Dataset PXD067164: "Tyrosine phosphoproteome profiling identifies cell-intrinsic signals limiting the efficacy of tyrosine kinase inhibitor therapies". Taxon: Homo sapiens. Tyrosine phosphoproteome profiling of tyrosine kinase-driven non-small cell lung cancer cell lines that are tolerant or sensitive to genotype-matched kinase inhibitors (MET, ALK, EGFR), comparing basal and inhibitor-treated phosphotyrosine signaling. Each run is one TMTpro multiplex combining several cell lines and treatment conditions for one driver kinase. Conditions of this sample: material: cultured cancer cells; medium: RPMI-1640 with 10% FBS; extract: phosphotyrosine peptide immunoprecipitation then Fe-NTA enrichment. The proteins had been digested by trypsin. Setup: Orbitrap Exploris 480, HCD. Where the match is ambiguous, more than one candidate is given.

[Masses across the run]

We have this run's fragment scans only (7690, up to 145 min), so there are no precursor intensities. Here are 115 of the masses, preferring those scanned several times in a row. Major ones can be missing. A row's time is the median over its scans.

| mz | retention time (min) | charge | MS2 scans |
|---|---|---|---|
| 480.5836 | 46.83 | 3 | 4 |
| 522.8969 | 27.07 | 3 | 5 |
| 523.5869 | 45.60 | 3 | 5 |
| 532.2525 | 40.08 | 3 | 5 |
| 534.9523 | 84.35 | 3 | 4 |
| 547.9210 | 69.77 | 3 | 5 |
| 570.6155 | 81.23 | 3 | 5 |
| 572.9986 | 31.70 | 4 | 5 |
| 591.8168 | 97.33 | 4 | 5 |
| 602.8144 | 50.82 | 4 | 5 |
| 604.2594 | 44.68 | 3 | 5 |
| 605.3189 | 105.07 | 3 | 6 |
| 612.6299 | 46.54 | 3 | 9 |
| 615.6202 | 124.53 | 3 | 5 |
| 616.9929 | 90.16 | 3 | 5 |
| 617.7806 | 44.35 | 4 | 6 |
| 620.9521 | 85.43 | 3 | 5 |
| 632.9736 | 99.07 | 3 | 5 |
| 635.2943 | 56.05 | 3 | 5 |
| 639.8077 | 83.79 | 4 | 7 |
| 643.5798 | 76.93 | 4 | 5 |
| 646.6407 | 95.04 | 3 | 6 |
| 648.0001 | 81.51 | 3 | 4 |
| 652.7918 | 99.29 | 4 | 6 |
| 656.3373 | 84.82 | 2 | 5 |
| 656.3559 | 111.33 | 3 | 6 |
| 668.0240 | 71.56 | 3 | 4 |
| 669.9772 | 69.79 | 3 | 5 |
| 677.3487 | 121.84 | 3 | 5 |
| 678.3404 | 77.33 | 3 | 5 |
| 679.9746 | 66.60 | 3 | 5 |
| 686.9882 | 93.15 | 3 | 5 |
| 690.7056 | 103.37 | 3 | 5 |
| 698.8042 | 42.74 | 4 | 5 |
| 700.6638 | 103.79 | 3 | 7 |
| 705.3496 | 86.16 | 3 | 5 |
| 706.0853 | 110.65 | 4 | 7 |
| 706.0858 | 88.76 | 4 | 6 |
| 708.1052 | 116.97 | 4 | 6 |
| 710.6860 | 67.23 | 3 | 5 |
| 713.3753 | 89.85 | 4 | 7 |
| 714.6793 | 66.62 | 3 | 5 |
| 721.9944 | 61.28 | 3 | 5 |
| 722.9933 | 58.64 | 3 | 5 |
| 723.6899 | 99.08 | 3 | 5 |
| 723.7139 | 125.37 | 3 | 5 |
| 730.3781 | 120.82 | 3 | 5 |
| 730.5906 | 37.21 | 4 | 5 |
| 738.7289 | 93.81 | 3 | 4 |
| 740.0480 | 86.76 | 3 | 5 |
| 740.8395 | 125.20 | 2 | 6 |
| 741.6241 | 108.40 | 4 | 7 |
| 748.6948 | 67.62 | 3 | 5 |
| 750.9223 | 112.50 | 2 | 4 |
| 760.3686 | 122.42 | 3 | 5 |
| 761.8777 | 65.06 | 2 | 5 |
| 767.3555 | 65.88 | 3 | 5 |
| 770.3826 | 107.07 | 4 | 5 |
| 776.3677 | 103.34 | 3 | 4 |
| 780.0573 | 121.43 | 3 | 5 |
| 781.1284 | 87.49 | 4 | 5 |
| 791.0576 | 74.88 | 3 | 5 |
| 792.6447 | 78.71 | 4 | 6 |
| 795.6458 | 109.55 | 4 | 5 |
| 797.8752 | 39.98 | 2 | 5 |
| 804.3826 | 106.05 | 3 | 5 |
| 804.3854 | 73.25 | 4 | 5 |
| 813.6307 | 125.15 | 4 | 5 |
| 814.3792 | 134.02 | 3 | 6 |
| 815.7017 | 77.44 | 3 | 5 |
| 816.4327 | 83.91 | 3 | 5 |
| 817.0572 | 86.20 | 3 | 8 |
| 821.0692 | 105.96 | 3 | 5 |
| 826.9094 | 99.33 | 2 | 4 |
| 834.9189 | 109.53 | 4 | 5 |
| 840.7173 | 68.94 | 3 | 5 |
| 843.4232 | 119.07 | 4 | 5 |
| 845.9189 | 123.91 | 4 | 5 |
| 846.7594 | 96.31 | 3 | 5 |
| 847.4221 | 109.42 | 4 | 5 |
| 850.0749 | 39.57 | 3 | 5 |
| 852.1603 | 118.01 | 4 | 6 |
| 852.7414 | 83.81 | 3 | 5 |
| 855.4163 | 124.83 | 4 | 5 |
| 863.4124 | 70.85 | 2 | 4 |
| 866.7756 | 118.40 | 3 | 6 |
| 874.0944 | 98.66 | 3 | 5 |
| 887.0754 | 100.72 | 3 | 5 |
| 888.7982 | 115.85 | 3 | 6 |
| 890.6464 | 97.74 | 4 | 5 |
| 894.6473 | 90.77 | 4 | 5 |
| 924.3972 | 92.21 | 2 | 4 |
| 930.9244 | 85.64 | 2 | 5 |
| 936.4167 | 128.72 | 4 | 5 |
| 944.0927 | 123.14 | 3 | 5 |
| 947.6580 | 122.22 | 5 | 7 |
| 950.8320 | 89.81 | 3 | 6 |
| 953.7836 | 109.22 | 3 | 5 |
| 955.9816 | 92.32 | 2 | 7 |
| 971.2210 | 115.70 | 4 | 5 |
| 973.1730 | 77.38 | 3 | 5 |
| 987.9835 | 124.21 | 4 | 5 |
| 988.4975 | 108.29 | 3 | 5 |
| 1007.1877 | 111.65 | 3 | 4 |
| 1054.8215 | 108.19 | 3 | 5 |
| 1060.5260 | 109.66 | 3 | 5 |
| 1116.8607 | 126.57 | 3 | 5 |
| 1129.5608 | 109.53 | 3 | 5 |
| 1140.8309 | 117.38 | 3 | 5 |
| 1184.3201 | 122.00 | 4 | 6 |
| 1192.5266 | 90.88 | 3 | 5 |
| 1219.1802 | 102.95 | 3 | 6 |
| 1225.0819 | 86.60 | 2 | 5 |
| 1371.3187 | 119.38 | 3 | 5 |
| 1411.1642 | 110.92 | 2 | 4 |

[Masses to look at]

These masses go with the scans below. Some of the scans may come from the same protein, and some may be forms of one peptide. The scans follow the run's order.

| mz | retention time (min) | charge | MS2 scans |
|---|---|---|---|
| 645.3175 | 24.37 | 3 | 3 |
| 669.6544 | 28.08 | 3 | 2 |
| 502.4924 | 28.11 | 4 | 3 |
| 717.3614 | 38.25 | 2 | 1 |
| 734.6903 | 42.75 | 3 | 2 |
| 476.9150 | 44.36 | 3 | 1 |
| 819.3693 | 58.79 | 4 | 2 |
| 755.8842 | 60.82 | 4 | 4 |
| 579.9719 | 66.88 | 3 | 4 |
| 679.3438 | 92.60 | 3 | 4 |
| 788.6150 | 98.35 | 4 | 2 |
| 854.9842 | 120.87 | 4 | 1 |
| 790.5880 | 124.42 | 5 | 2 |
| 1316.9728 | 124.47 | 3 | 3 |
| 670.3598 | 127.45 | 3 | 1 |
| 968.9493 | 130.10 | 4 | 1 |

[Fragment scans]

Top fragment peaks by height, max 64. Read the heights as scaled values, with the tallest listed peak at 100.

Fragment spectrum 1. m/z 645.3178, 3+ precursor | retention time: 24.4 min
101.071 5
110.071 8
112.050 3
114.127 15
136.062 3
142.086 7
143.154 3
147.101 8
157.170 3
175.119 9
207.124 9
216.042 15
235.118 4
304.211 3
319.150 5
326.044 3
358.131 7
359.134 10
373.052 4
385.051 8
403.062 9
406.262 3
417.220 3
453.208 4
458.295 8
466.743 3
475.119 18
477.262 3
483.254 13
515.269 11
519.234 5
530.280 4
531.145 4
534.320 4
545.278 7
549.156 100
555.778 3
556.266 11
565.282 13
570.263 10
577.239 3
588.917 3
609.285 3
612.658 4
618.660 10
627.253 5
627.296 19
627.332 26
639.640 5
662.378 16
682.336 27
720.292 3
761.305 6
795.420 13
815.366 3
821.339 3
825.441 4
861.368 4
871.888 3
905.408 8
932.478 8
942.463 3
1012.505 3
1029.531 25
Peak annotations:
* 175.119 = y(1)
* 417.220 = y(3)
* 545.278 = y(4)
* 682.336 = y(5)
* 795.420 = y(6)
* 932.478 = y(7)
* 466.743 = y(7)++
* 1029.531 = y(8)
* 515.269 = y(8)++
* 406.262 = b(1)
* 534.320 = b(2)
* 662.378 = b(3)
* 905.408 = b(4)
* 570.263 = b(6)++
* 1012.505 = y(8)-NH3
* 612.658 = p-H3PO4+++
* 639.640 = p-NH3+++
* 101.071 = imm(Q)
* 110.071 = imm(H)
* 216.042 = imm(Y(ph))
Putative IDs:
  [TMTpro]-TQQY[Phospho]PHLHQQNR | 99%

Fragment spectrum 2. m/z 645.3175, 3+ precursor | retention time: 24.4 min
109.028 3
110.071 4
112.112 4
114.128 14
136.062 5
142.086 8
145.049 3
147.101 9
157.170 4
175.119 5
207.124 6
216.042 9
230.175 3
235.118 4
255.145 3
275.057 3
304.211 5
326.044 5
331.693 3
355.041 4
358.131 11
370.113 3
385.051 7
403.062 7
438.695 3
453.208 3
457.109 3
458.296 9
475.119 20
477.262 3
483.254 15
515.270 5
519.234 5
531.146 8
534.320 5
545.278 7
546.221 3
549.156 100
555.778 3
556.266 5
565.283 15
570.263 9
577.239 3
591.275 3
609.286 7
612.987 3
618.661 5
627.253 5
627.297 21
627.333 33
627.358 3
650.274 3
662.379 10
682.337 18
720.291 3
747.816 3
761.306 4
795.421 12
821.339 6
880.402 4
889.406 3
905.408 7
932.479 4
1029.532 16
The same precursor as scan 1 and at about the same time. Recurring here: scan 1's b(6)++, y(1), y(4), y(5), y(6), y(7), y(8) and y(8)++.
Peak annotations:
* 175.119 = y(1)
* 545.278 = y(4)
* 682.337 = y(5)
* 795.421 = y(6)
* 932.479 = y(7)
* 1029.532 = y(8)
* 515.270 = y(8)++
* 534.320 = b(2)
* 662.379 = b(3)
* 905.408 = b(4)
* 570.263 = b(6)++
* 110.071 = imm(H)
* 216.042 = imm(Y(ph))
Putative IDs:
  [TMTpro]-TQQY[Phospho]PHLHQQNR | 99%

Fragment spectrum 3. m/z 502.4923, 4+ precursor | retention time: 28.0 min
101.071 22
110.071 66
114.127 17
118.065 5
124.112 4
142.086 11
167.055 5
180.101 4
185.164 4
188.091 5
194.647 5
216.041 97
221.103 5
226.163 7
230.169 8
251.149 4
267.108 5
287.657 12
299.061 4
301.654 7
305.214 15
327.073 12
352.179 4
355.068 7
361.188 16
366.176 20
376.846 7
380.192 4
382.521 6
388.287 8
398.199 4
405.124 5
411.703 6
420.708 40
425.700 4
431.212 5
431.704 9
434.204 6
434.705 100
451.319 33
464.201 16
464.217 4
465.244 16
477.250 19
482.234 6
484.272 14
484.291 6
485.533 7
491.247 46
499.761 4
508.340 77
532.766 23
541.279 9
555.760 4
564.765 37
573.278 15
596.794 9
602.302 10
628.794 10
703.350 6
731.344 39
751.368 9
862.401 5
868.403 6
Peak annotations:
* 451.319 = y(1)
* 226.163 = y(1)++
* 508.340 = y(2)
* 751.368 = y(3)
* 465.244 = b(1)
* 602.302 = b(2)
* 301.654 = b(2)++
* 731.344 = b(3)
* 366.176 = b(3)++
* 868.403 = b(4)
* 434.705 = b(4)++
* 491.247 = b(5)++
* 564.765 = b(6)++
* 376.846 = b(6)+++
* 628.794 = b(7)++
* 862.401 = y(4)-NH3
* 431.704 = y(4)-NH3++
* 425.700 = b(4)-H2O++
* 555.760 = b(6)-H2O++
* 703.350 = a(3)
* 251.149 = int HL
* 267.108 = int HE
* 380.192 = int EHL
* 101.071 = imm(Q)
* 110.071 = imm(H)
* 216.041 = imm(Y(ph))
* 305.214 = tag ion
Putative IDs:
  [TMTpro]-C[Carbamidomethyl]HEHLM[Oxidation]QY[Phospho]GK[TMTpro] | 99%

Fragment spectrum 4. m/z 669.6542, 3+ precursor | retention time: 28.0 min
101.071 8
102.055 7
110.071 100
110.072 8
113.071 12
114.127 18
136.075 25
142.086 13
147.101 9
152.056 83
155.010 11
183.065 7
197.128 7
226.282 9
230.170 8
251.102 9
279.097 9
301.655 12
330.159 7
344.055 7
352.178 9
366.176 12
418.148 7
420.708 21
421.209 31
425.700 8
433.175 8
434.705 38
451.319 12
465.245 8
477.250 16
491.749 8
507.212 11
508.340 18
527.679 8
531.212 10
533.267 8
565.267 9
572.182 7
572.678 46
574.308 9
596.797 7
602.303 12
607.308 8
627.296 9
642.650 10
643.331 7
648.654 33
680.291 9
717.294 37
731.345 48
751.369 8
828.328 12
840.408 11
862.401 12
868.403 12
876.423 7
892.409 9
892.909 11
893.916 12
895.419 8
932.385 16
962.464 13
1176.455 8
The same neutral mass as scan 3, in a different charge state and at about the same time. The peaks in common include that scan's b(2)++, b(3), b(3)++, b(4), b(4)++, y(1), y(2) and y(3).
Peak annotations:
* 451.319 = y(1)
* 508.340 = y(2)
* 751.369 = y(3)
* 465.245 = b(1)
* 602.303 = b(2)
* 301.655 = b(2)++
* 731.345 = b(3)
* 366.176 = b(3)++
* 868.403 = b(4)
* 434.705 = b(4)++
* 862.401 = y(4)-NH3
* 962.464 = y(5)-CH4SO
* 425.700 = b(4)-H2O++
* 574.308 = a(2)
* 840.408 = a(4)
* 101.071 = imm(Q)
* 102.055 = imm(E)
* 110.071 = imm(H)
* 136.075 = imm(Y)
Putative IDs:
  [TMTpro]-C[Carbamidomethyl]HEHLM[Oxidation]QY[Phospho]GK[TMTpro] | 99%

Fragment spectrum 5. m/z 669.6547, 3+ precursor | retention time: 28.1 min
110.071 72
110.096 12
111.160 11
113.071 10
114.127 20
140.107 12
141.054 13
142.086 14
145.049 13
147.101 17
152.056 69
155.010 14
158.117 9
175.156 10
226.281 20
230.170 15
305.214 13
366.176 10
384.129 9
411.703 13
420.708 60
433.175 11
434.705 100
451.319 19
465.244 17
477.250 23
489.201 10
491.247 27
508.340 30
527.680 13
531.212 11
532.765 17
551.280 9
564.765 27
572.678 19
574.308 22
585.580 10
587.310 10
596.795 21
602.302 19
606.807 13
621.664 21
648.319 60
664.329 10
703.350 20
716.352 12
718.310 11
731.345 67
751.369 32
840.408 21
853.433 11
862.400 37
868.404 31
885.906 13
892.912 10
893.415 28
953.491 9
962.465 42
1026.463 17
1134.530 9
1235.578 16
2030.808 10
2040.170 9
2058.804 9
The same precursor as scan 4 and at about the same time. The peaks in common include that scan's b(2), b(3), b(3)++, b(4), b(4)++, y(1), y(2) and y(3).
Peak annotations:
* 451.319 = y(1)
* 508.340 = y(2)
* 751.369 = y(3)
* 1026.463 = y(5)
* 465.244 = b(1)
* 602.302 = b(2)
* 731.345 = b(3)
* 366.176 = b(3)++
* 868.404 = b(4)
* 434.705 = b(4)++
* 491.247 = b(5)++
* 564.765 = b(6)++
* 862.400 = y(4)-NH3
* 962.465 = y(5)-CH4SO
* 574.308 = a(2)
* 703.350 = a(3)
* 840.408 = a(4)
* 648.319 = p-CH4SO+++
* 110.071 = imm(H)
* 305.214 = tag ion
Putative IDs:
  [TMTpro]-C[Carbamidomethyl]HEHLM[Oxidation]QY[Phospho]GK[TMTpro] | 99%

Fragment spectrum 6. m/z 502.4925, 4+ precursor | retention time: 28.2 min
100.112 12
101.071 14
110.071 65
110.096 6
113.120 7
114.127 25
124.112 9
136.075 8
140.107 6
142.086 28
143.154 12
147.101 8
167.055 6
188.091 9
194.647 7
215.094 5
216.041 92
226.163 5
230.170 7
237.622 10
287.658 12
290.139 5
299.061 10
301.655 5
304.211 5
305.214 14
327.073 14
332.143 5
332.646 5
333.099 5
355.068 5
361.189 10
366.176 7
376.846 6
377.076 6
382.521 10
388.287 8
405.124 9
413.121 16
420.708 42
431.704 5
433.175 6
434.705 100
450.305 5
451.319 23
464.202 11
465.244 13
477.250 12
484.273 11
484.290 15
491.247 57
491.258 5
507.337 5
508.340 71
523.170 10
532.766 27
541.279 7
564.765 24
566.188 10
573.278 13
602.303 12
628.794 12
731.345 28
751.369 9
Same neutral mass as scan 4, at another charge and at about the same time. Recurring here: that scan's b(2), b(2)++, b(3), b(3)++, b(4)++, y(1), y(2) and y(3).
Peak annotations:
* 451.319 = y(1)
* 226.163 = y(1)++
* 508.340 = y(2)
* 751.369 = y(3)
* 465.244 = b(1)
* 602.303 = b(2)
* 301.655 = b(2)++
* 731.345 = b(3)
* 366.176 = b(3)++
* 434.705 = b(4)++
* 290.139 = b(4)+++
* 491.247 = b(5)++
* 564.765 = b(6)++
* 376.846 = b(6)+++
* 628.794 = b(7)++
* 431.704 = y(4)-NH3++
* 101.071 = imm(Q)
* 110.071 = imm(H)
* 136.075 = imm(Y)
* 216.041 = imm(Y(ph))
* 305.214 = tag ion
Putative IDs:
  [TMTpro]-C[Carbamidomethyl]HEHLM[Oxidation]QY[Phospho]GK[TMTpro] | 99%

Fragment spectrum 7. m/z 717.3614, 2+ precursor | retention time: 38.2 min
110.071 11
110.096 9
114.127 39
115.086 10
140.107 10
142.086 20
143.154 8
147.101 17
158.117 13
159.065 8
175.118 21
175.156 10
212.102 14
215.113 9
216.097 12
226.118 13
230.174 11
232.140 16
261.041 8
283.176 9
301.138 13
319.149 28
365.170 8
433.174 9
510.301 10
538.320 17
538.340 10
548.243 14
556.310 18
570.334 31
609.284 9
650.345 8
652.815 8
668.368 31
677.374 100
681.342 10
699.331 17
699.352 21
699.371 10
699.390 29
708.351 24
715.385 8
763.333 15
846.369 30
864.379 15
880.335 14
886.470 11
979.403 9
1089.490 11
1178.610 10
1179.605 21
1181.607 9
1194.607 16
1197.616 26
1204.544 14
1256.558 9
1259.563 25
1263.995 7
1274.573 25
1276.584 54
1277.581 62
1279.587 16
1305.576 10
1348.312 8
Peak annotations:
* 175.118 = y(1)
* 232.140 = y(2)
* 570.334 = y(5)
* 886.470 = y(8)
* 548.243 = b(1)
* 763.333 = b(3)
* 864.379 = b(4)
* 1089.490 = b(6)
* 215.113 = y(2)-NH3
* 846.369 = b(4)-H2O
* 668.368 = p-H3PO4++
* 708.351 = p-H2O++
Putative IDs:
  [TMTpro]-Y[Phospho]SQTPQIGR | 99%

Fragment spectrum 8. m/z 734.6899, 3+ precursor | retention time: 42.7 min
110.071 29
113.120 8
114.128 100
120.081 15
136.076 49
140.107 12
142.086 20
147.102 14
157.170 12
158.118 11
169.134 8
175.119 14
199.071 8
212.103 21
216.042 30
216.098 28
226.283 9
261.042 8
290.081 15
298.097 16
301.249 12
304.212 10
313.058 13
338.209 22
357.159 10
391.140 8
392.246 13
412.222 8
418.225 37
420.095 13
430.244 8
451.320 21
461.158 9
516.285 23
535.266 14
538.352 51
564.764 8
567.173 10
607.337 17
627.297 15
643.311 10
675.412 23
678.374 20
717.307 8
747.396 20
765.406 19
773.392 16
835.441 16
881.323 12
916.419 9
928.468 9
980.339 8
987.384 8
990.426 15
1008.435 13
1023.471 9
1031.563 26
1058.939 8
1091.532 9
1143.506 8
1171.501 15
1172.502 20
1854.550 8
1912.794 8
Peak annotations:
* 451.320 = y(1)
* 538.352 = y(2)
* 675.412 = y(3)
* 338.209 = y(3)++
* 835.441 = y(4)
* 418.225 = y(4)++
* 1031.563 = y(6)
* 516.285 = y(6)++
* 392.246 = b(1)
* 607.337 = b(3)
* 678.374 = b(4)
* 765.406 = b(5)
* 1008.435 = b(6)
* 1171.501 = b(7)
* 747.396 = b(5)-H2O
* 990.426 = b(6)-H2O
* 1143.506 = a(7)
* 216.098 = int QS
* 298.097 = int C[Carbamidomethyl]H
* 357.159 = int PVC[Carbamidomethyl]
* 110.071 = imm(H)
* 136.076 = imm(Y)
* 216.042 = imm(Y(ph))
* 1172.502 = b(7) 13C
Putative IDs:
  [TMTpro]-SQSASY[Phospho]YPVC[Carbamidomethyl]HSK[TMTpro] | 85%
  [TMTpro]-SQSASYY[Phospho]PVC[Carbamidomethyl]HSK[TMTpro] | 15%

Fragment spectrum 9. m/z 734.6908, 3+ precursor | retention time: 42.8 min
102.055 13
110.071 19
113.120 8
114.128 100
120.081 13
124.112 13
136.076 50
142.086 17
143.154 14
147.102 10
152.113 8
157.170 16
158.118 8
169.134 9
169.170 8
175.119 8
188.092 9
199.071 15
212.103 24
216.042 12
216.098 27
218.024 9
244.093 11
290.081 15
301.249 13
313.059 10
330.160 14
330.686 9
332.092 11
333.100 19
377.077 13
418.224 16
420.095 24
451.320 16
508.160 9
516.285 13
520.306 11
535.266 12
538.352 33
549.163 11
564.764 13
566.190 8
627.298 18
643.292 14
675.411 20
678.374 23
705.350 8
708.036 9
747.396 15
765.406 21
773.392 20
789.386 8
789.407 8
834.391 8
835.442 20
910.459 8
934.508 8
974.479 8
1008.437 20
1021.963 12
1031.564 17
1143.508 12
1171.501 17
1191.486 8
The same precursor as scan 8 and at about the same time. Shared peaks include that scan's b(7), y(1), y(2), y(3), y(4), y(4)++, y(6) and y(6)++.
Peak annotations:
* 451.320 = y(1)
* 538.352 = y(2)
* 675.411 = y(3)
* 835.442 = y(4)
* 418.224 = y(4)++
* 934.508 = y(5)
* 1031.564 = y(6)
* 516.285 = y(6)++
* 520.306 = b(2)
* 678.374 = b(4)
* 765.406 = b(5)
* 1008.437 = b(6)
* 1171.501 = b(7)
* 747.396 = b(5)-H2O
* 1143.508 = a(7)
* 110.071 = imm(H)
* 136.076 = imm(Y)
* 216.042 = imm(Y(ph))
Putative IDs:
  [TMTpro]-SQSASY[Phospho]YPVC[Carbamidomethyl]HSK[TMTpro] | 60%
  [TMTpro]-SQSASYY[Phospho]PVC[Carbamidomethyl]HSK[TMTpro] | 40%

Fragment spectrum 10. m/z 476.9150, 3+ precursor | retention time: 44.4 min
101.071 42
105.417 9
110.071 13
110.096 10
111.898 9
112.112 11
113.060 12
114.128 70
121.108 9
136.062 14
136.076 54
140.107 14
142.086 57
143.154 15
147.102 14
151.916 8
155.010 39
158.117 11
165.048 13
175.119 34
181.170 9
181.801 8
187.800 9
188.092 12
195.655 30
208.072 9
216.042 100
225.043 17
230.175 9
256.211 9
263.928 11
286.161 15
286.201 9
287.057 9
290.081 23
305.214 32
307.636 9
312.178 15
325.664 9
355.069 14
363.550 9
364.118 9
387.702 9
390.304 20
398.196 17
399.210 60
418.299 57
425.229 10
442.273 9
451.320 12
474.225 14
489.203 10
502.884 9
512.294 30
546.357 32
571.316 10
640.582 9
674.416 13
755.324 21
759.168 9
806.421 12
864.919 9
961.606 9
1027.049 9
Peak annotations:
* 175.119 = y(1)
* 312.178 = y(2)
* 399.210 = y(3)
* 512.294 = y(4)
* 755.324 = y(5)
* 418.299 = b(1)
* 546.357 = b(2)
* 674.416 = b(3)
* 390.304 = a(1)
* 101.071 = imm(Q)
* 110.071 = imm(H)
* 136.076 = imm(Y)
* 216.042 = imm(Y(ph))
* 305.214 = tag ion
Putative IDs:
  [TMTpro]-IQQY[Phospho]ISHR | 99%

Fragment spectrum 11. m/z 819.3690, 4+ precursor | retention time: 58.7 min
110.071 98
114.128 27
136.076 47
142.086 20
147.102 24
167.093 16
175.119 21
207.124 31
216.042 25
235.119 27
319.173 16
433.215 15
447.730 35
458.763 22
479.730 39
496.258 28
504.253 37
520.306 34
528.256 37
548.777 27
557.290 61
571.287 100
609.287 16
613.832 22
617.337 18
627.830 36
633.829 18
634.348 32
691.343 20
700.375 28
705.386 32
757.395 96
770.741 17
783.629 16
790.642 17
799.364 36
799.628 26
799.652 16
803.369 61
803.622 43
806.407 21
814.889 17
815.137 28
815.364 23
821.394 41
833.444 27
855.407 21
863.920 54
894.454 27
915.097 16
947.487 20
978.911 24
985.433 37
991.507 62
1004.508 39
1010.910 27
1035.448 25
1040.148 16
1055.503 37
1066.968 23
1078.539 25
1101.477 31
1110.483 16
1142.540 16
Peak annotations:
* 175.119 = y(1)
* 319.173 = y(3)
* 433.215 = y(4)
* 504.253 = y(5)
* 617.337 = y(6)
* 821.394 = y(8)
* 479.730 = y(9)++
* 1055.503 = y(10)
* 528.256 = y(10)++
* 1142.540 = y(11)
* 1010.910 = y(17)++
* 520.306 = b(2)
* 634.348 = b(3)
* 705.386 = b(4)
* 833.444 = b(5)
* 947.487 = b(6)
* 1004.508 = b(7)
* 571.287 = b(8)++
* 627.830 = b(9)++
* 806.407 = b(12)++
* 863.920 = b(13)++
* 985.433 = b(14)++
* 1066.968 = b(15)++
* 1110.483 = b(16)++
* 700.375 = y(7)-CH4SO
* 757.395 = y(8)-CH4SO
* 894.454 = y(9)-CH4SO
* 447.730 = y(9)-CH4SO++
* 991.507 = y(10)-CH4SO
* 496.258 = y(10)-CH4SO++
* 1078.539 = y(11)-CH4SO
* 978.911 = y(17)-CH4SO++
* 855.407 = b(13)-NH3++
* 1101.477 = b(16)-H2O++
* 803.369 = p-CH4SO++++
* 207.124 = int PH-CO
* 235.119 = int PH
* 110.071 = imm(H)
* 136.076 = imm(Y)
* 216.042 = imm(Y(ph))
* 803.622 = p-CH4SO++++ 13C
Putative IDs:
  [TMTpro]-TNNAQNGHLLEDDY[Phospho]YSPHGM[Oxidation]LANGSR | 85%
  [TMTpro]-TNNAQNGHLLEDDYY[Phospho]SPHGM[Oxidation]LANGSR | 15%

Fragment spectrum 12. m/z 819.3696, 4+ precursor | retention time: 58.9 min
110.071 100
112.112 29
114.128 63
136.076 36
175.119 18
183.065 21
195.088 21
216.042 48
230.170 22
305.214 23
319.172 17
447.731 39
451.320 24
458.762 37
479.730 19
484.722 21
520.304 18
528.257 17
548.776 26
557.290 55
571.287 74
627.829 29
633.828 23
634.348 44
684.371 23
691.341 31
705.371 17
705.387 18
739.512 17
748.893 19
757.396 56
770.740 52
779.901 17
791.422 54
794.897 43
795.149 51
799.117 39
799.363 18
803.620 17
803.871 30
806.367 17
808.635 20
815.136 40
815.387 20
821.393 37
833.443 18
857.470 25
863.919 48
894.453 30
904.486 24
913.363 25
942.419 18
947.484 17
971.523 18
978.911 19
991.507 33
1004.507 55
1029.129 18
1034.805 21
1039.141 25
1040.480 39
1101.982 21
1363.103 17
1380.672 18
The same precursor as scan 11 and at about the same time. Shared peaks include scan 11's b(8)++, b(9)++, b(13)++, y(1), y(3), y(8), y(9)++ and y(10)++.
Peak annotations:
* 175.119 = y(1)
* 319.172 = y(3)
* 821.393 = y(8)
* 479.730 = y(9)++
* 528.257 = y(10)++
* 520.304 = b(2)
* 634.348 = b(3)
* 705.387 = b(4)
* 833.443 = b(5)
* 947.484 = b(6)
* 1004.507 = b(7)
* 571.287 = b(8)++
* 627.829 = b(9)++
* 684.371 = b(10)++
* 748.893 = b(11)++
* 863.919 = b(13)++
* 757.396 = y(8)-CH4SO
* 894.453 = y(9)-CH4SO
* 447.731 = y(9)-CH4SO++
* 991.507 = y(10)-CH4SO
* 110.071 = imm(H)
* 136.076 = imm(Y)
* 216.042 = imm(Y(ph))
* 305.214 = tag ion
Putative IDs:
  [TMTpro]-TNNAQNGHLLEDDY[Phospho]YSPHGM[Oxidation]LANGSR | 60%
  [TMTpro]-TNNAQNGHLLEDDYY[Phospho]SPHGM[Oxidation]LANGSR | 35%

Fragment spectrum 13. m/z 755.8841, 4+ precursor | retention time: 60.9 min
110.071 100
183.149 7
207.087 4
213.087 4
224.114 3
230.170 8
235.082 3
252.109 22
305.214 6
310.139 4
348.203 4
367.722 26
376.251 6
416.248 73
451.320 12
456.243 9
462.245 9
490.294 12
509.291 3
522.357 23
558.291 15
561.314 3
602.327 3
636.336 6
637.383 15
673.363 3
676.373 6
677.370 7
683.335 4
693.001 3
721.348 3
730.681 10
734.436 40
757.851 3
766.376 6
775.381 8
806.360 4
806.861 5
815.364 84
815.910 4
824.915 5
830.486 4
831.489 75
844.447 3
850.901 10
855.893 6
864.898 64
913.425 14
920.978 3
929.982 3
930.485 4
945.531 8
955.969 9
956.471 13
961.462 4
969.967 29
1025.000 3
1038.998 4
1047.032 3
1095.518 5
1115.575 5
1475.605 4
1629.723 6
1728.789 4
Peak annotations:
* 451.320 = y(1)
* 522.357 = y(2)
* 637.383 = y(3)
* 734.436 = y(4)
* 367.722 = y(4)++
* 831.489 = y(5)
* 416.248 = y(5)++
* 945.531 = y(6)
* 376.251 = b(1)
* 490.294 = b(2)
* 844.447 = b(5)
* 1115.575 = b(7)
* 558.291 = b(7)++
* 636.336 = b(9)++
* 757.851 = b(10)++
* 1629.723 = b(11)
* 815.364 = b(11)++
* 1728.789 = b(12)
* 864.898 = b(12)++
* 913.425 = b(13)++
* 969.967 = b(14)++
* 1095.518 = b(16)++
* 730.681 = b(16)+++
* 806.360 = b(11)-H2O++
* 855.893 = b(12)-H2O++
* 961.462 = b(14)-NH3++
* 213.087 = int PD
* 224.114 = int HN-CO
* 252.109 = int HN
* 310.139 = int PPD
* 348.203 = int PLH
* 462.245 = int PLHN
* 110.071 = imm(H)
* 305.214 = tag ion
* 806.861 = b(11)-H2O++ 13C
Putative IDs:
  [TMTpro]-ANPQERDGVY[Phospho]DVPLHNPPDAK[TMTpro] | 99%

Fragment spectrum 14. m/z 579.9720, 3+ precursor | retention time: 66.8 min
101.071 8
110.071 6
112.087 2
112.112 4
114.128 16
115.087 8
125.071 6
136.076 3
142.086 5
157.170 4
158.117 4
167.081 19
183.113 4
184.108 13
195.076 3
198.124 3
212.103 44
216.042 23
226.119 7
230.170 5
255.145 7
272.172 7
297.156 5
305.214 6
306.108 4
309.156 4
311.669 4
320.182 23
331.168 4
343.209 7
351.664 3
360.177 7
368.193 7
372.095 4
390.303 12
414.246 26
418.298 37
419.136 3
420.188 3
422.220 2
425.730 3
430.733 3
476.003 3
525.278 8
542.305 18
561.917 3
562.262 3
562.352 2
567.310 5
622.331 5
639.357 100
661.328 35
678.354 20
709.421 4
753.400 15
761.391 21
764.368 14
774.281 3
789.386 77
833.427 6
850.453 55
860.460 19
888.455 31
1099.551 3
Peak annotations:
* 272.172 = y(2)
* 343.209 = y(3)
* 414.246 = y(4)
* 542.305 = y(5)
* 639.357 = y(6)
* 320.182 = y(6)++
* 753.400 = y(7)
* 850.453 = y(8)
* 425.730 = y(8)++
* 418.298 = b(1)
* 661.328 = b(2)
* 789.386 = b(3)
* 888.455 = b(4)
* 1099.551 = b(6)
* 255.145 = y(2)-NH3
* 525.278 = y(5)-NH3
* 622.331 = y(6)-NH3
* 311.669 = y(6)-NH3++
* 833.427 = y(8)-NH3
* 390.303 = a(1)
* 761.391 = a(3)
* 860.460 = a(4)
* 184.108 = int PN-CO
* 198.124 = int PQ-CO
* 212.103 = int PN
* 226.119 = int PQ
* 297.156 = int PQA
* 309.156 = int PNP
* 368.193 = int PQAA
* 372.095 = int Y[Phospho]Q
* 101.071 = imm(Q)
* 112.087 = imm(R-NH3)
* 136.076 = imm(Y)
* 216.042 = imm(Y(ph))
* 305.214 = tag ion
Putative IDs:
  [TMTpro]-LY[Phospho]QVPNPQAAPR | 99%

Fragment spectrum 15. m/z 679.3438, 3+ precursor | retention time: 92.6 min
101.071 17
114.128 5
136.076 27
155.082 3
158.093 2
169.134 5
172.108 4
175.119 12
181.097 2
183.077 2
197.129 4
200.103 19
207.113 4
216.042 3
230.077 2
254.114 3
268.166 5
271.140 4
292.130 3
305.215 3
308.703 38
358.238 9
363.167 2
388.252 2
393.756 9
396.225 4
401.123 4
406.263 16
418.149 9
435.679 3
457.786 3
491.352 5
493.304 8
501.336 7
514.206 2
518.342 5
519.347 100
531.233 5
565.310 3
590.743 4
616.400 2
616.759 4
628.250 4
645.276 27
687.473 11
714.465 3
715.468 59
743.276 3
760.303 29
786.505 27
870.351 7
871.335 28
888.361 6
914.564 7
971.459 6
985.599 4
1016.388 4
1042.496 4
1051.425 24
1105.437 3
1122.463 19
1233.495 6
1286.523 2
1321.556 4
Peak annotations:
* 175.119 = y(1)
* 418.149 = y(2)
* 531.233 = y(3)
* 645.276 = y(4)
* 760.303 = y(5)
* 888.361 = y(6)
* 1051.425 = y(7)
* 1122.463 = y(8)
* 1321.556 = y(10)
* 406.263 = b(1)
* 519.347 = b(2)
* 616.400 = b(3)
* 715.468 = b(4)
* 786.505 = b(5)
* 914.564 = b(6)
* 985.599 = b(7)
* 158.093 = y(1)-NH3
* 401.123 = y(2)-NH3
* 514.206 = y(3)-NH3
* 628.250 = y(4)-NH3
* 743.276 = y(5)-NH3
* 870.351 = y(6)-H2O
* 871.335 = y(6)-NH3
* 435.679 = y(6)-H2O++
* 1105.437 = y(8)-NH3
* 1233.495 = y(9)-NH3
* 616.759 = y(9)-H2O++
* 501.336 = b(2)-H2O
* 491.352 = a(2)
* 687.473 = a(4)
* 169.134 = int PV-CO
* 172.108 = int AQ-CO
* 197.129 = int PV
* 200.103 = int AQ
* 230.077 = int DN
* 268.166 = int PVA
* 271.140 = int AQA
* 292.130 = int YQ
* 363.167 = int QAY
* 396.225 = int PVAQ
* 101.071 = imm(Q)
* 136.076 = imm(Y)
* 216.042 = imm(Y(ph))
* 305.215 = tag ion
Putative IDs:
  [TMTpro]-TLPVAQAYQDNLY[Phospho]R | 99%

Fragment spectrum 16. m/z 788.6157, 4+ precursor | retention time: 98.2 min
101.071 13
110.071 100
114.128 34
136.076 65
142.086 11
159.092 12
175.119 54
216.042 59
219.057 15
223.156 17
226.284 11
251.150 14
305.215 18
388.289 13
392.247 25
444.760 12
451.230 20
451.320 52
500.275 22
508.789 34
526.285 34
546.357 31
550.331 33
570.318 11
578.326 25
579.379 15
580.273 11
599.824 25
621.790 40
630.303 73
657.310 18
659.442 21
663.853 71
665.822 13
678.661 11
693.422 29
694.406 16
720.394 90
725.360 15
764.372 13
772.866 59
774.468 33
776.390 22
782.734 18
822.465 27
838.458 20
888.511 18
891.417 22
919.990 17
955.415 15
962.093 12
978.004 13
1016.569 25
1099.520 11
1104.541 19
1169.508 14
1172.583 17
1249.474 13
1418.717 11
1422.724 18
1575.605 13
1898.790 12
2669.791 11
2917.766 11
Peak annotations:
* 175.119 = y(1)
* 451.230 = y(3)
* 580.273 = y(4)
* 599.824 = y(7)++
* 663.853 = y(8)++
* 720.394 = y(9)++
* 526.285 = y(10)+++
* 838.458 = y(11)++
* 919.990 = y(12)++
* 392.247 = b(1)
* 578.326 = b(2)
* 725.360 = b(3)
* 955.415 = b(5)
* 1575.605 = b(9)
* 776.390 = b(4)-CH4SO
* 891.417 = b(5)-CH4SO
* 1249.474 = b(7)-CH4SO
* 550.331 = a(2)
* 101.071 = imm(Q)
* 110.071 = imm(H)
* 136.076 = imm(Y)
* 159.092 = imm(W)
* 216.042 = imm(Y(ph))
* 305.215 = tag ion
Putative IDs:
  [TMTpro]-SWM[Oxidation]DDY[Phospho]DYVHLQGK[TMTpro]EEFER | 90%
  [TMTpro]-SWM[Oxidation]DDYDY[Phospho]VHLQGK[TMTpro]EEFER | 10%

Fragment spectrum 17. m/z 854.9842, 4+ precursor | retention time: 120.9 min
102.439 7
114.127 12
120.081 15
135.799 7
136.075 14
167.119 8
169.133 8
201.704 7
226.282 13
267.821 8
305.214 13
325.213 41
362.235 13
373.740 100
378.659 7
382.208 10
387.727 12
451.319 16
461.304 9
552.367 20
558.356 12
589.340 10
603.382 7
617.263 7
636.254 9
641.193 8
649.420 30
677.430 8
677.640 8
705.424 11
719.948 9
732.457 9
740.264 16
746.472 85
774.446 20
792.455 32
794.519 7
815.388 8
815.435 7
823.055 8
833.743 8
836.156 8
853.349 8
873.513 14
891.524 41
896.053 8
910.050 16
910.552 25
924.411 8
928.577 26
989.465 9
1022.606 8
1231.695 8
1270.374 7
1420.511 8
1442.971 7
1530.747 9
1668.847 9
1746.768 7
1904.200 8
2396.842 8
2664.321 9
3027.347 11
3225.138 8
Peak annotations:
* 451.319 = y(1)
* 552.367 = y(2)
* 649.420 = y(3)
* 325.213 = y(3)++
* 746.472 = y(4)
* 373.740 = y(4)++
* 362.235 = b(1)
* 558.356 = b(3)
* 705.424 = b(4)
* 792.455 = b(5)
* 891.524 = b(6)
* 910.050 = b(12)++
* 1022.606 = b(14)++
* 774.446 = b(5)-H2O
* 873.513 = b(6)-H2O
* 677.430 = a(4)
* 382.208 = int PQGV
* 732.457 = int GEIK[TMTpro]
* 740.264 = int PQGVY[Phospho]D
* 928.577 = int PVGEIK[TMTpro]
* 120.081 = imm(F)
* 136.075 = imm(Y)
* 305.214 = tag ion
* 910.552 = b(12)++ 13C
Putative IDs:
  [TMTpro]-GPVFSVPVGEIK[TMTpro]PQGVY[Phospho]DIPPTK[TMTpro] | 99%

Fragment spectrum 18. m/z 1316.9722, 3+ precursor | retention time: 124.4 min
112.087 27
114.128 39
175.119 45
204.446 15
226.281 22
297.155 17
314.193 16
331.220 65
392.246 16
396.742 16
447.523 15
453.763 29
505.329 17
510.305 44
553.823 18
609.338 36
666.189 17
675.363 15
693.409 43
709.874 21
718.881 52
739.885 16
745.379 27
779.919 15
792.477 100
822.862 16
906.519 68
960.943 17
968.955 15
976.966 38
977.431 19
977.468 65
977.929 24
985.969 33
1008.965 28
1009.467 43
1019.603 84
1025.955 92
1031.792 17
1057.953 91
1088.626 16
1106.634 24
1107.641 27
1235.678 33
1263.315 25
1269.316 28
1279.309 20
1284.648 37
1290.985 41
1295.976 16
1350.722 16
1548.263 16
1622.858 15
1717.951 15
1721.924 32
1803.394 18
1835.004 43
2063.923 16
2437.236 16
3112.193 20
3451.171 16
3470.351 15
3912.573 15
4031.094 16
Peak annotations:
* 175.119 = y(1)
* 331.220 = y(2)
* 1057.953 = y(18)++
* 392.246 = b(1)
* 505.329 = b(2)
* 693.409 = b(4)
* 792.477 = b(5)
* 906.519 = b(6)
* 1019.603 = b(7)
* 1106.634 = b(8)
* 1235.678 = b(9)
* 1622.858 = b(13)
* 1721.924 = b(14)
* 1835.004 = b(15)
* 314.193 = y(2)-NH3
* 1008.965 = y(18)-H3PO4++
* 1025.955 = y(18)-CH4SO++
* 1088.626 = b(8)-H2O
* 112.087 = imm(R-NH3)
* 1009.467 = y(18)-H3PO4++ 13C
* 1107.641 = b(8) 13C
Putative IDs:
  [TMTpro]-SISTVNLSENSSVVIPPPDYLEC[Carbamidomethyl]LS[Phospho]M[Oxidation]GAAADRR | 65%
  [TMTpro]-SISTVNLSENSSVVIPPPDY[Phospho]LEC[Carbamidomethyl]LSM[Oxidation]GAAADRR | 25%

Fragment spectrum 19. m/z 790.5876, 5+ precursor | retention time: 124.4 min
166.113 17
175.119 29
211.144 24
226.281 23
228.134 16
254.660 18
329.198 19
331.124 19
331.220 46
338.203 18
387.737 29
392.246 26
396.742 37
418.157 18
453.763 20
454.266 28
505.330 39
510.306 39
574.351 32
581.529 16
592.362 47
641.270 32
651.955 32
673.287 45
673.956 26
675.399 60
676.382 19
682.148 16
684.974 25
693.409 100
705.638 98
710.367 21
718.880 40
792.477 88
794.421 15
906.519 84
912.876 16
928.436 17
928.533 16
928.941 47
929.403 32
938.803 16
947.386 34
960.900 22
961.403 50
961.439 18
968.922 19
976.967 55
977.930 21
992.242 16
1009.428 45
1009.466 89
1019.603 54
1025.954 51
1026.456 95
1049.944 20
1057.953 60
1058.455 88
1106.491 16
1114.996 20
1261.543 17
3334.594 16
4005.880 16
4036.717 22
Peak annotations:
* 175.119 = y(1)
* 331.220 = y(2)
* 166.113 = y(2)++
* 960.900 = y(16)++
* 1009.428 = y(17)++
* 673.287 = y(17)+++
* 1057.953 = y(18)++
* 705.638 = y(18)+++
* 392.246 = b(1)
* 505.330 = b(2)
* 592.362 = b(3)
* 693.409 = b(4)
* 792.477 = b(5)
* 906.519 = b(6)
* 1019.603 = b(7)
* 1025.954 = y(18)-CH4SO++
* 574.351 = b(3)-H2O
* 675.399 = b(4)-H2O
* 331.124 = int SEN
* 418.157 = int SENS
* 961.403 = y(16)++ 13C
* 1026.456 = y(18)-CH4SO++ 13C
* 1058.455 = y(18)++ 13C
Putative IDs:
  [TMTpro]-SISTVNLSENSSVVIPPPDY[Phospho]LEC[Carbamidomethyl]LSM[Oxidation]GAAADRR | 90%

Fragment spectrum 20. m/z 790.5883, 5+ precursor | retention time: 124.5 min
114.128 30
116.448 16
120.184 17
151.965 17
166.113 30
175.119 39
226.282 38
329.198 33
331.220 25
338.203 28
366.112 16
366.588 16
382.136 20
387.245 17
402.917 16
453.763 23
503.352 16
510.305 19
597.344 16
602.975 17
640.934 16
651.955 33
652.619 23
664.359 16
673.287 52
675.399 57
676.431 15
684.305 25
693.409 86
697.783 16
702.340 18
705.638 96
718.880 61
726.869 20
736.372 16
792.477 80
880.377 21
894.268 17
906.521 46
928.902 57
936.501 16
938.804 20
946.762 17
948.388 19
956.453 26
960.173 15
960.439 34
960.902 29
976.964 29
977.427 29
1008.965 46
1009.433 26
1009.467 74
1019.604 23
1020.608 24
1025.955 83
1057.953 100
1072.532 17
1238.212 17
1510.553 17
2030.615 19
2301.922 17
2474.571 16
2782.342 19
Same precursor as scan 19 and at about the same time. Shared peaks include that scan's y(1), y(2), y(2)++, y(16)++, y(17)++, y(17)+++, y(18)++ and y(18)+++.
Peak annotations:
* 175.119 = y(1)
* 331.220 = y(2)
* 166.113 = y(2)++
* 960.902 = y(16)++
* 640.934 = y(16)+++
* 1009.433 = y(17)++
* 673.287 = y(17)+++
* 1057.953 = y(18)++
* 705.638 = y(18)+++
* 693.409 = b(4)
* 792.477 = b(5)
* 906.521 = b(6)
* 1019.604 = b(7)
* 928.902 = y(16)-CH4SO++
* 977.427 = y(17)-CH4SO++
* 1025.955 = y(18)-CH4SO++
* 675.399 = b(4)-H2O
* 1020.608 = b(7) 13C
Putative IDs:
  [TMTpro]-SISTVNLSENSSVVIPPPDY[Phospho]LEC[Carbamidomethyl]LSM[Oxidation]GAAADRR | 65%
  [TMTpro]-SISTVNLSENSSVVIPPPDYLEC[Carbamidomethyl]LS[Phospho]M[Oxidation]GAAADRR | 25%

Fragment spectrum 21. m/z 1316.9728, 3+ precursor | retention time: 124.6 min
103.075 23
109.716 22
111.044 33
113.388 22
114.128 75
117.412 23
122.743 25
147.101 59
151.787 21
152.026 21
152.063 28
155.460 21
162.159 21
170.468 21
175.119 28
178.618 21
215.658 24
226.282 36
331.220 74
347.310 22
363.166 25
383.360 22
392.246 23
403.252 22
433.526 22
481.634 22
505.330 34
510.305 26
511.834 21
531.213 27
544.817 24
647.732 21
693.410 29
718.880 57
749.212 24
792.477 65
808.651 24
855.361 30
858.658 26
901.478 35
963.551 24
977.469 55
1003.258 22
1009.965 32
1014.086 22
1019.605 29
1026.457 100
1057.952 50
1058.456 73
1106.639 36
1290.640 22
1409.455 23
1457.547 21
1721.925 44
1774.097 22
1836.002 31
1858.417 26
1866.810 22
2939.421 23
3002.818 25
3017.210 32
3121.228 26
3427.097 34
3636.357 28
The same neutral mass as scan 19, at another charge and at about the same time. The peaks in common include that scan's b(1), b(2), b(4), b(5), b(7), y(1), y(2) and y(18)++.
Peak annotations:
* 175.119 = y(1)
* 331.220 = y(2)
* 1057.952 = y(18)++
* 392.246 = b(1)
* 505.330 = b(2)
* 693.410 = b(4)
* 792.477 = b(5)
* 1019.605 = b(7)
* 1106.639 = b(8)
* 1721.925 = b(14)
* 1058.456 = y(18)++ 13C
Putative IDs:
  [TMTpro]-SISTVNLSENSSVVIPPPDY[Phospho]LEC[Carbamidomethyl]LSM[Oxidation]GAAADRR | 85%

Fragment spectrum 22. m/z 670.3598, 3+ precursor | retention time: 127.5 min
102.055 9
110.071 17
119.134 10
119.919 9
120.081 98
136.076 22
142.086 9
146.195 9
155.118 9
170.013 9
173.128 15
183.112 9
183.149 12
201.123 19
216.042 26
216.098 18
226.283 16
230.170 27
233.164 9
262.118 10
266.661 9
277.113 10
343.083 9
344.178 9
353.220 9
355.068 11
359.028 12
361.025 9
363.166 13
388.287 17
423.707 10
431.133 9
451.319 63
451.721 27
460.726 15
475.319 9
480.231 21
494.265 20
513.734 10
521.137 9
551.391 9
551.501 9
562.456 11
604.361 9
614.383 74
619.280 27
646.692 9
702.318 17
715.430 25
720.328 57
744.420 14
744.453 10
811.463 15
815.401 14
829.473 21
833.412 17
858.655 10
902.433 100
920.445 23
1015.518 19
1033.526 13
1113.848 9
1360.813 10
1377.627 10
Peak annotations:
* 451.319 = y(1)
* 614.383 = y(2)
* 715.430 = y(3)
* 829.473 = y(4)
* 619.280 = b(2)
* 720.328 = b(3)
* 833.412 = b(4)
* 920.445 = b(5)
* 1033.526 = b(6)
* 811.463 = y(4)-H2O
* 702.318 = b(3)-H2O
* 815.401 = b(4)-H2O
* 902.433 = b(5)-H2O
* 1015.518 = b(6)-H2O
* 173.128 = int LS-CO
* 183.112 = int LS-H2O
* 201.123 = int LS
* 216.098 = int NT
* 262.118 = int FN
* 363.166 = int FNT
* 120.081 = imm(F)
* 136.076 = imm(Y)
* 216.042 = imm(Y(ph))
Putative IDs:
  [TMTpro]-Y[Phospho]ATLSLFNTYK[TMTpro] | 99%

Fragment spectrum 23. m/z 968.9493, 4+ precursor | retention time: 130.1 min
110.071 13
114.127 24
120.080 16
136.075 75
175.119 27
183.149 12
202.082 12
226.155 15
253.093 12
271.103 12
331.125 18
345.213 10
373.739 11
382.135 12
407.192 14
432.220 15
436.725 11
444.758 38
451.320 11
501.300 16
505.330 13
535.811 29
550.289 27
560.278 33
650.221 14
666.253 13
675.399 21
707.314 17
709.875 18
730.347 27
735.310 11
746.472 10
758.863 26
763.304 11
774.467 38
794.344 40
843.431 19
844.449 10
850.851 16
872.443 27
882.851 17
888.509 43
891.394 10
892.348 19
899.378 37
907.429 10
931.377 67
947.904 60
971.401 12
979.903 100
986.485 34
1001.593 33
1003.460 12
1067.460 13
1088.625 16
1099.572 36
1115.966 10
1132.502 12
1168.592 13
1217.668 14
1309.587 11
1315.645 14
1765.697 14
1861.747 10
Peak annotations:
* 175.119 = y(1)
* 432.220 = y(4)
* 560.278 = y(6)
* 707.314 = y(7)
* 794.344 = y(8)
* 907.429 = y(9)
* 1067.460 = y(10)
* 1309.587 = y(12)
* 882.851 = y(15)++
* 1861.747 = y(16)
* 931.377 = y(16)++
* 979.903 = y(17)++
* 505.330 = b(2)
* 872.443 = b(5)
* 986.485 = b(6)
* 1099.572 = b(7)
* 1315.645 = b(9)
* 730.347 = y(8)-CH4SO
* 843.431 = y(9)-CH4SO
* 1003.460 = y(10)-CH4SO
* 1132.502 = y(11)-CH4SO
* 850.851 = y(15)-CH4SO++
* 899.378 = y(16)-CH4SO++
* 947.904 = y(17)-CH4SO++
* 675.399 = b(4)-H3PO4
* 774.467 = b(5)-H3PO4
* 888.509 = b(6)-H3PO4
* 1001.593 = b(7)-H3PO4
* 1088.625 = b(8)-H3PO4
* 1168.592 = b(8)-H2O
* 1217.668 = b(9)-H3PO4
* 844.449 = a(5)
* 202.082 = int NS
* 331.125 = int SEN
* 382.135 = int IS[Phospho]T
* 407.192 = int PPPD
* 650.221 = int PPPDY[Phospho]
* 666.253 = int PPDY[Phospho]L
* 763.304 = int PPPDY[Phospho]L
* 136.075 = imm(Y)
Putative IDs:
  [TMTpro]-SIS[Phospho]TVNLSENSSVVIPPPDY[Phospho]LEC[Carbamidomethyl]LSM[Oxidation]GAAADR | 75%
  [TMTpro]-SIST[Phospho]VNLSENSSVVIPPPDY[Phospho]LEC[Carbamidomethyl]LSM[Oxidation]GAAADR | 25%

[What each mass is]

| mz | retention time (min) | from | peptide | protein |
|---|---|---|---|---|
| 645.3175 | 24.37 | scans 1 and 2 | [TMTpro]-TQQY[Phospho]PHLHQQNR | TANC2 |
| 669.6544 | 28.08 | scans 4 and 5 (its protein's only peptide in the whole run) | [TMTpro]-C[Carbamidomethyl]HEHLM[Oxidation]QY[Phospho]GK[TMTpro] | CLOCK (rests on one peptide) |
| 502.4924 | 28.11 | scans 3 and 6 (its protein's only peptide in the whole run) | [TMTpro]-C[Carbamidomethyl]HEHLM[Oxidation]QY[Phospho]GK[TMTpro] | CLOCK (rests on one peptide) |
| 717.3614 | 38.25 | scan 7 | [TMTpro]-Y[Phospho]SQTPQIGR | TANC2 |
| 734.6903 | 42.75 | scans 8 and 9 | [TMTpro]-SQSASY[Phospho]YPVC[Carbamidomethyl]HSK[TMTpro] (site uncertain) | TANC2 |
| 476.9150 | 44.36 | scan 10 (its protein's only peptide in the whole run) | [TMTpro]-IQQY[Phospho]ISHR | LACTB2 (rests on one peptide) |
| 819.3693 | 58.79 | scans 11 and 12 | [TMTpro]-TNNAQNGHLLEDDY[Phospho]YSPHGM[Oxidation]LANGSR (site uncertain) | TANC2 |
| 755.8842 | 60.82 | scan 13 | [TMTpro]-ANPQERDGVY[Phospho]DVPLHNPPDAK[TMTpro] | NEDD9 |
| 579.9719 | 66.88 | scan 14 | [TMTpro]-LY[Phospho]QVPNPQAAPR | NEDD9 |
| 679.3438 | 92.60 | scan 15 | [TMTpro]-TLPVAQAYQDNLY[Phospho]R | TANC2 |
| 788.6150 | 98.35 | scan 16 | [TMTpro]-SWM[Oxidation]DDY[Phospho]DYVHLQGK[TMTpro]EEFER (site uncertain) | NEDD9 |
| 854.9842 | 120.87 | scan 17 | [TMTpro]-GPVFSVPVGEIK[TMTpro]PQGVY[Phospho]DIPPTK[TMTpro] | NEDD9 |
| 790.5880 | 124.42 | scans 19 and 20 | [TMTpro]-SISTVNLSENSSVVIPPPDY[Phospho]LEC[Carbamidomethyl]LSM[Oxidation]GAAADRR | BAIAP2L1 |
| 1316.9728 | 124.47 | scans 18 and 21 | [TMTpro]-SISTVNLSENSSVVIPPPDY[Phospho]LEC[Carbamidomethyl]LSM[Oxidation]GAAADRR | BAIAP2L1 |
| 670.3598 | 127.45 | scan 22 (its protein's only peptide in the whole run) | [TMTpro]-Y[Phospho]ATLSLFNTYK[TMTpro] | PRRC2C (rests on one peptide) |
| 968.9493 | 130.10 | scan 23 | [TMTpro]-SIS[Phospho]TVNLSENSSVVIPPPDY[Phospho]LEC[Carbamidomethyl]LSM[Oxidation]GAAADR (site uncertain) | BAIAP2L1 |

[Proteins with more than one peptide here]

- Scans 1, 2, 7, 8, 9, 11, 12 and 15: 5 peptides of Protein TANC2 (TANC2, Q9HCD6). These scans cover residues 1711-1732, 1855-1866, 1906-1931 and 1952-1965 of its 1990 residues.
- Scans 13, 14, 16 and 17: 4 peptides of Enhancer of filamentation 1 (NEDD9, Q14511). These scans cover residues 91-102, 198-220, 336-356 and 624-642 of its 834 residues.
- Scans 18, 19, 20, 21 and 23: 2 peptides of BAR/IMD domain-containing adapter protein 2-like 1 (BAIAP2L1, Q9UHR4). These scans cover residues 420-452 of its 511 residues.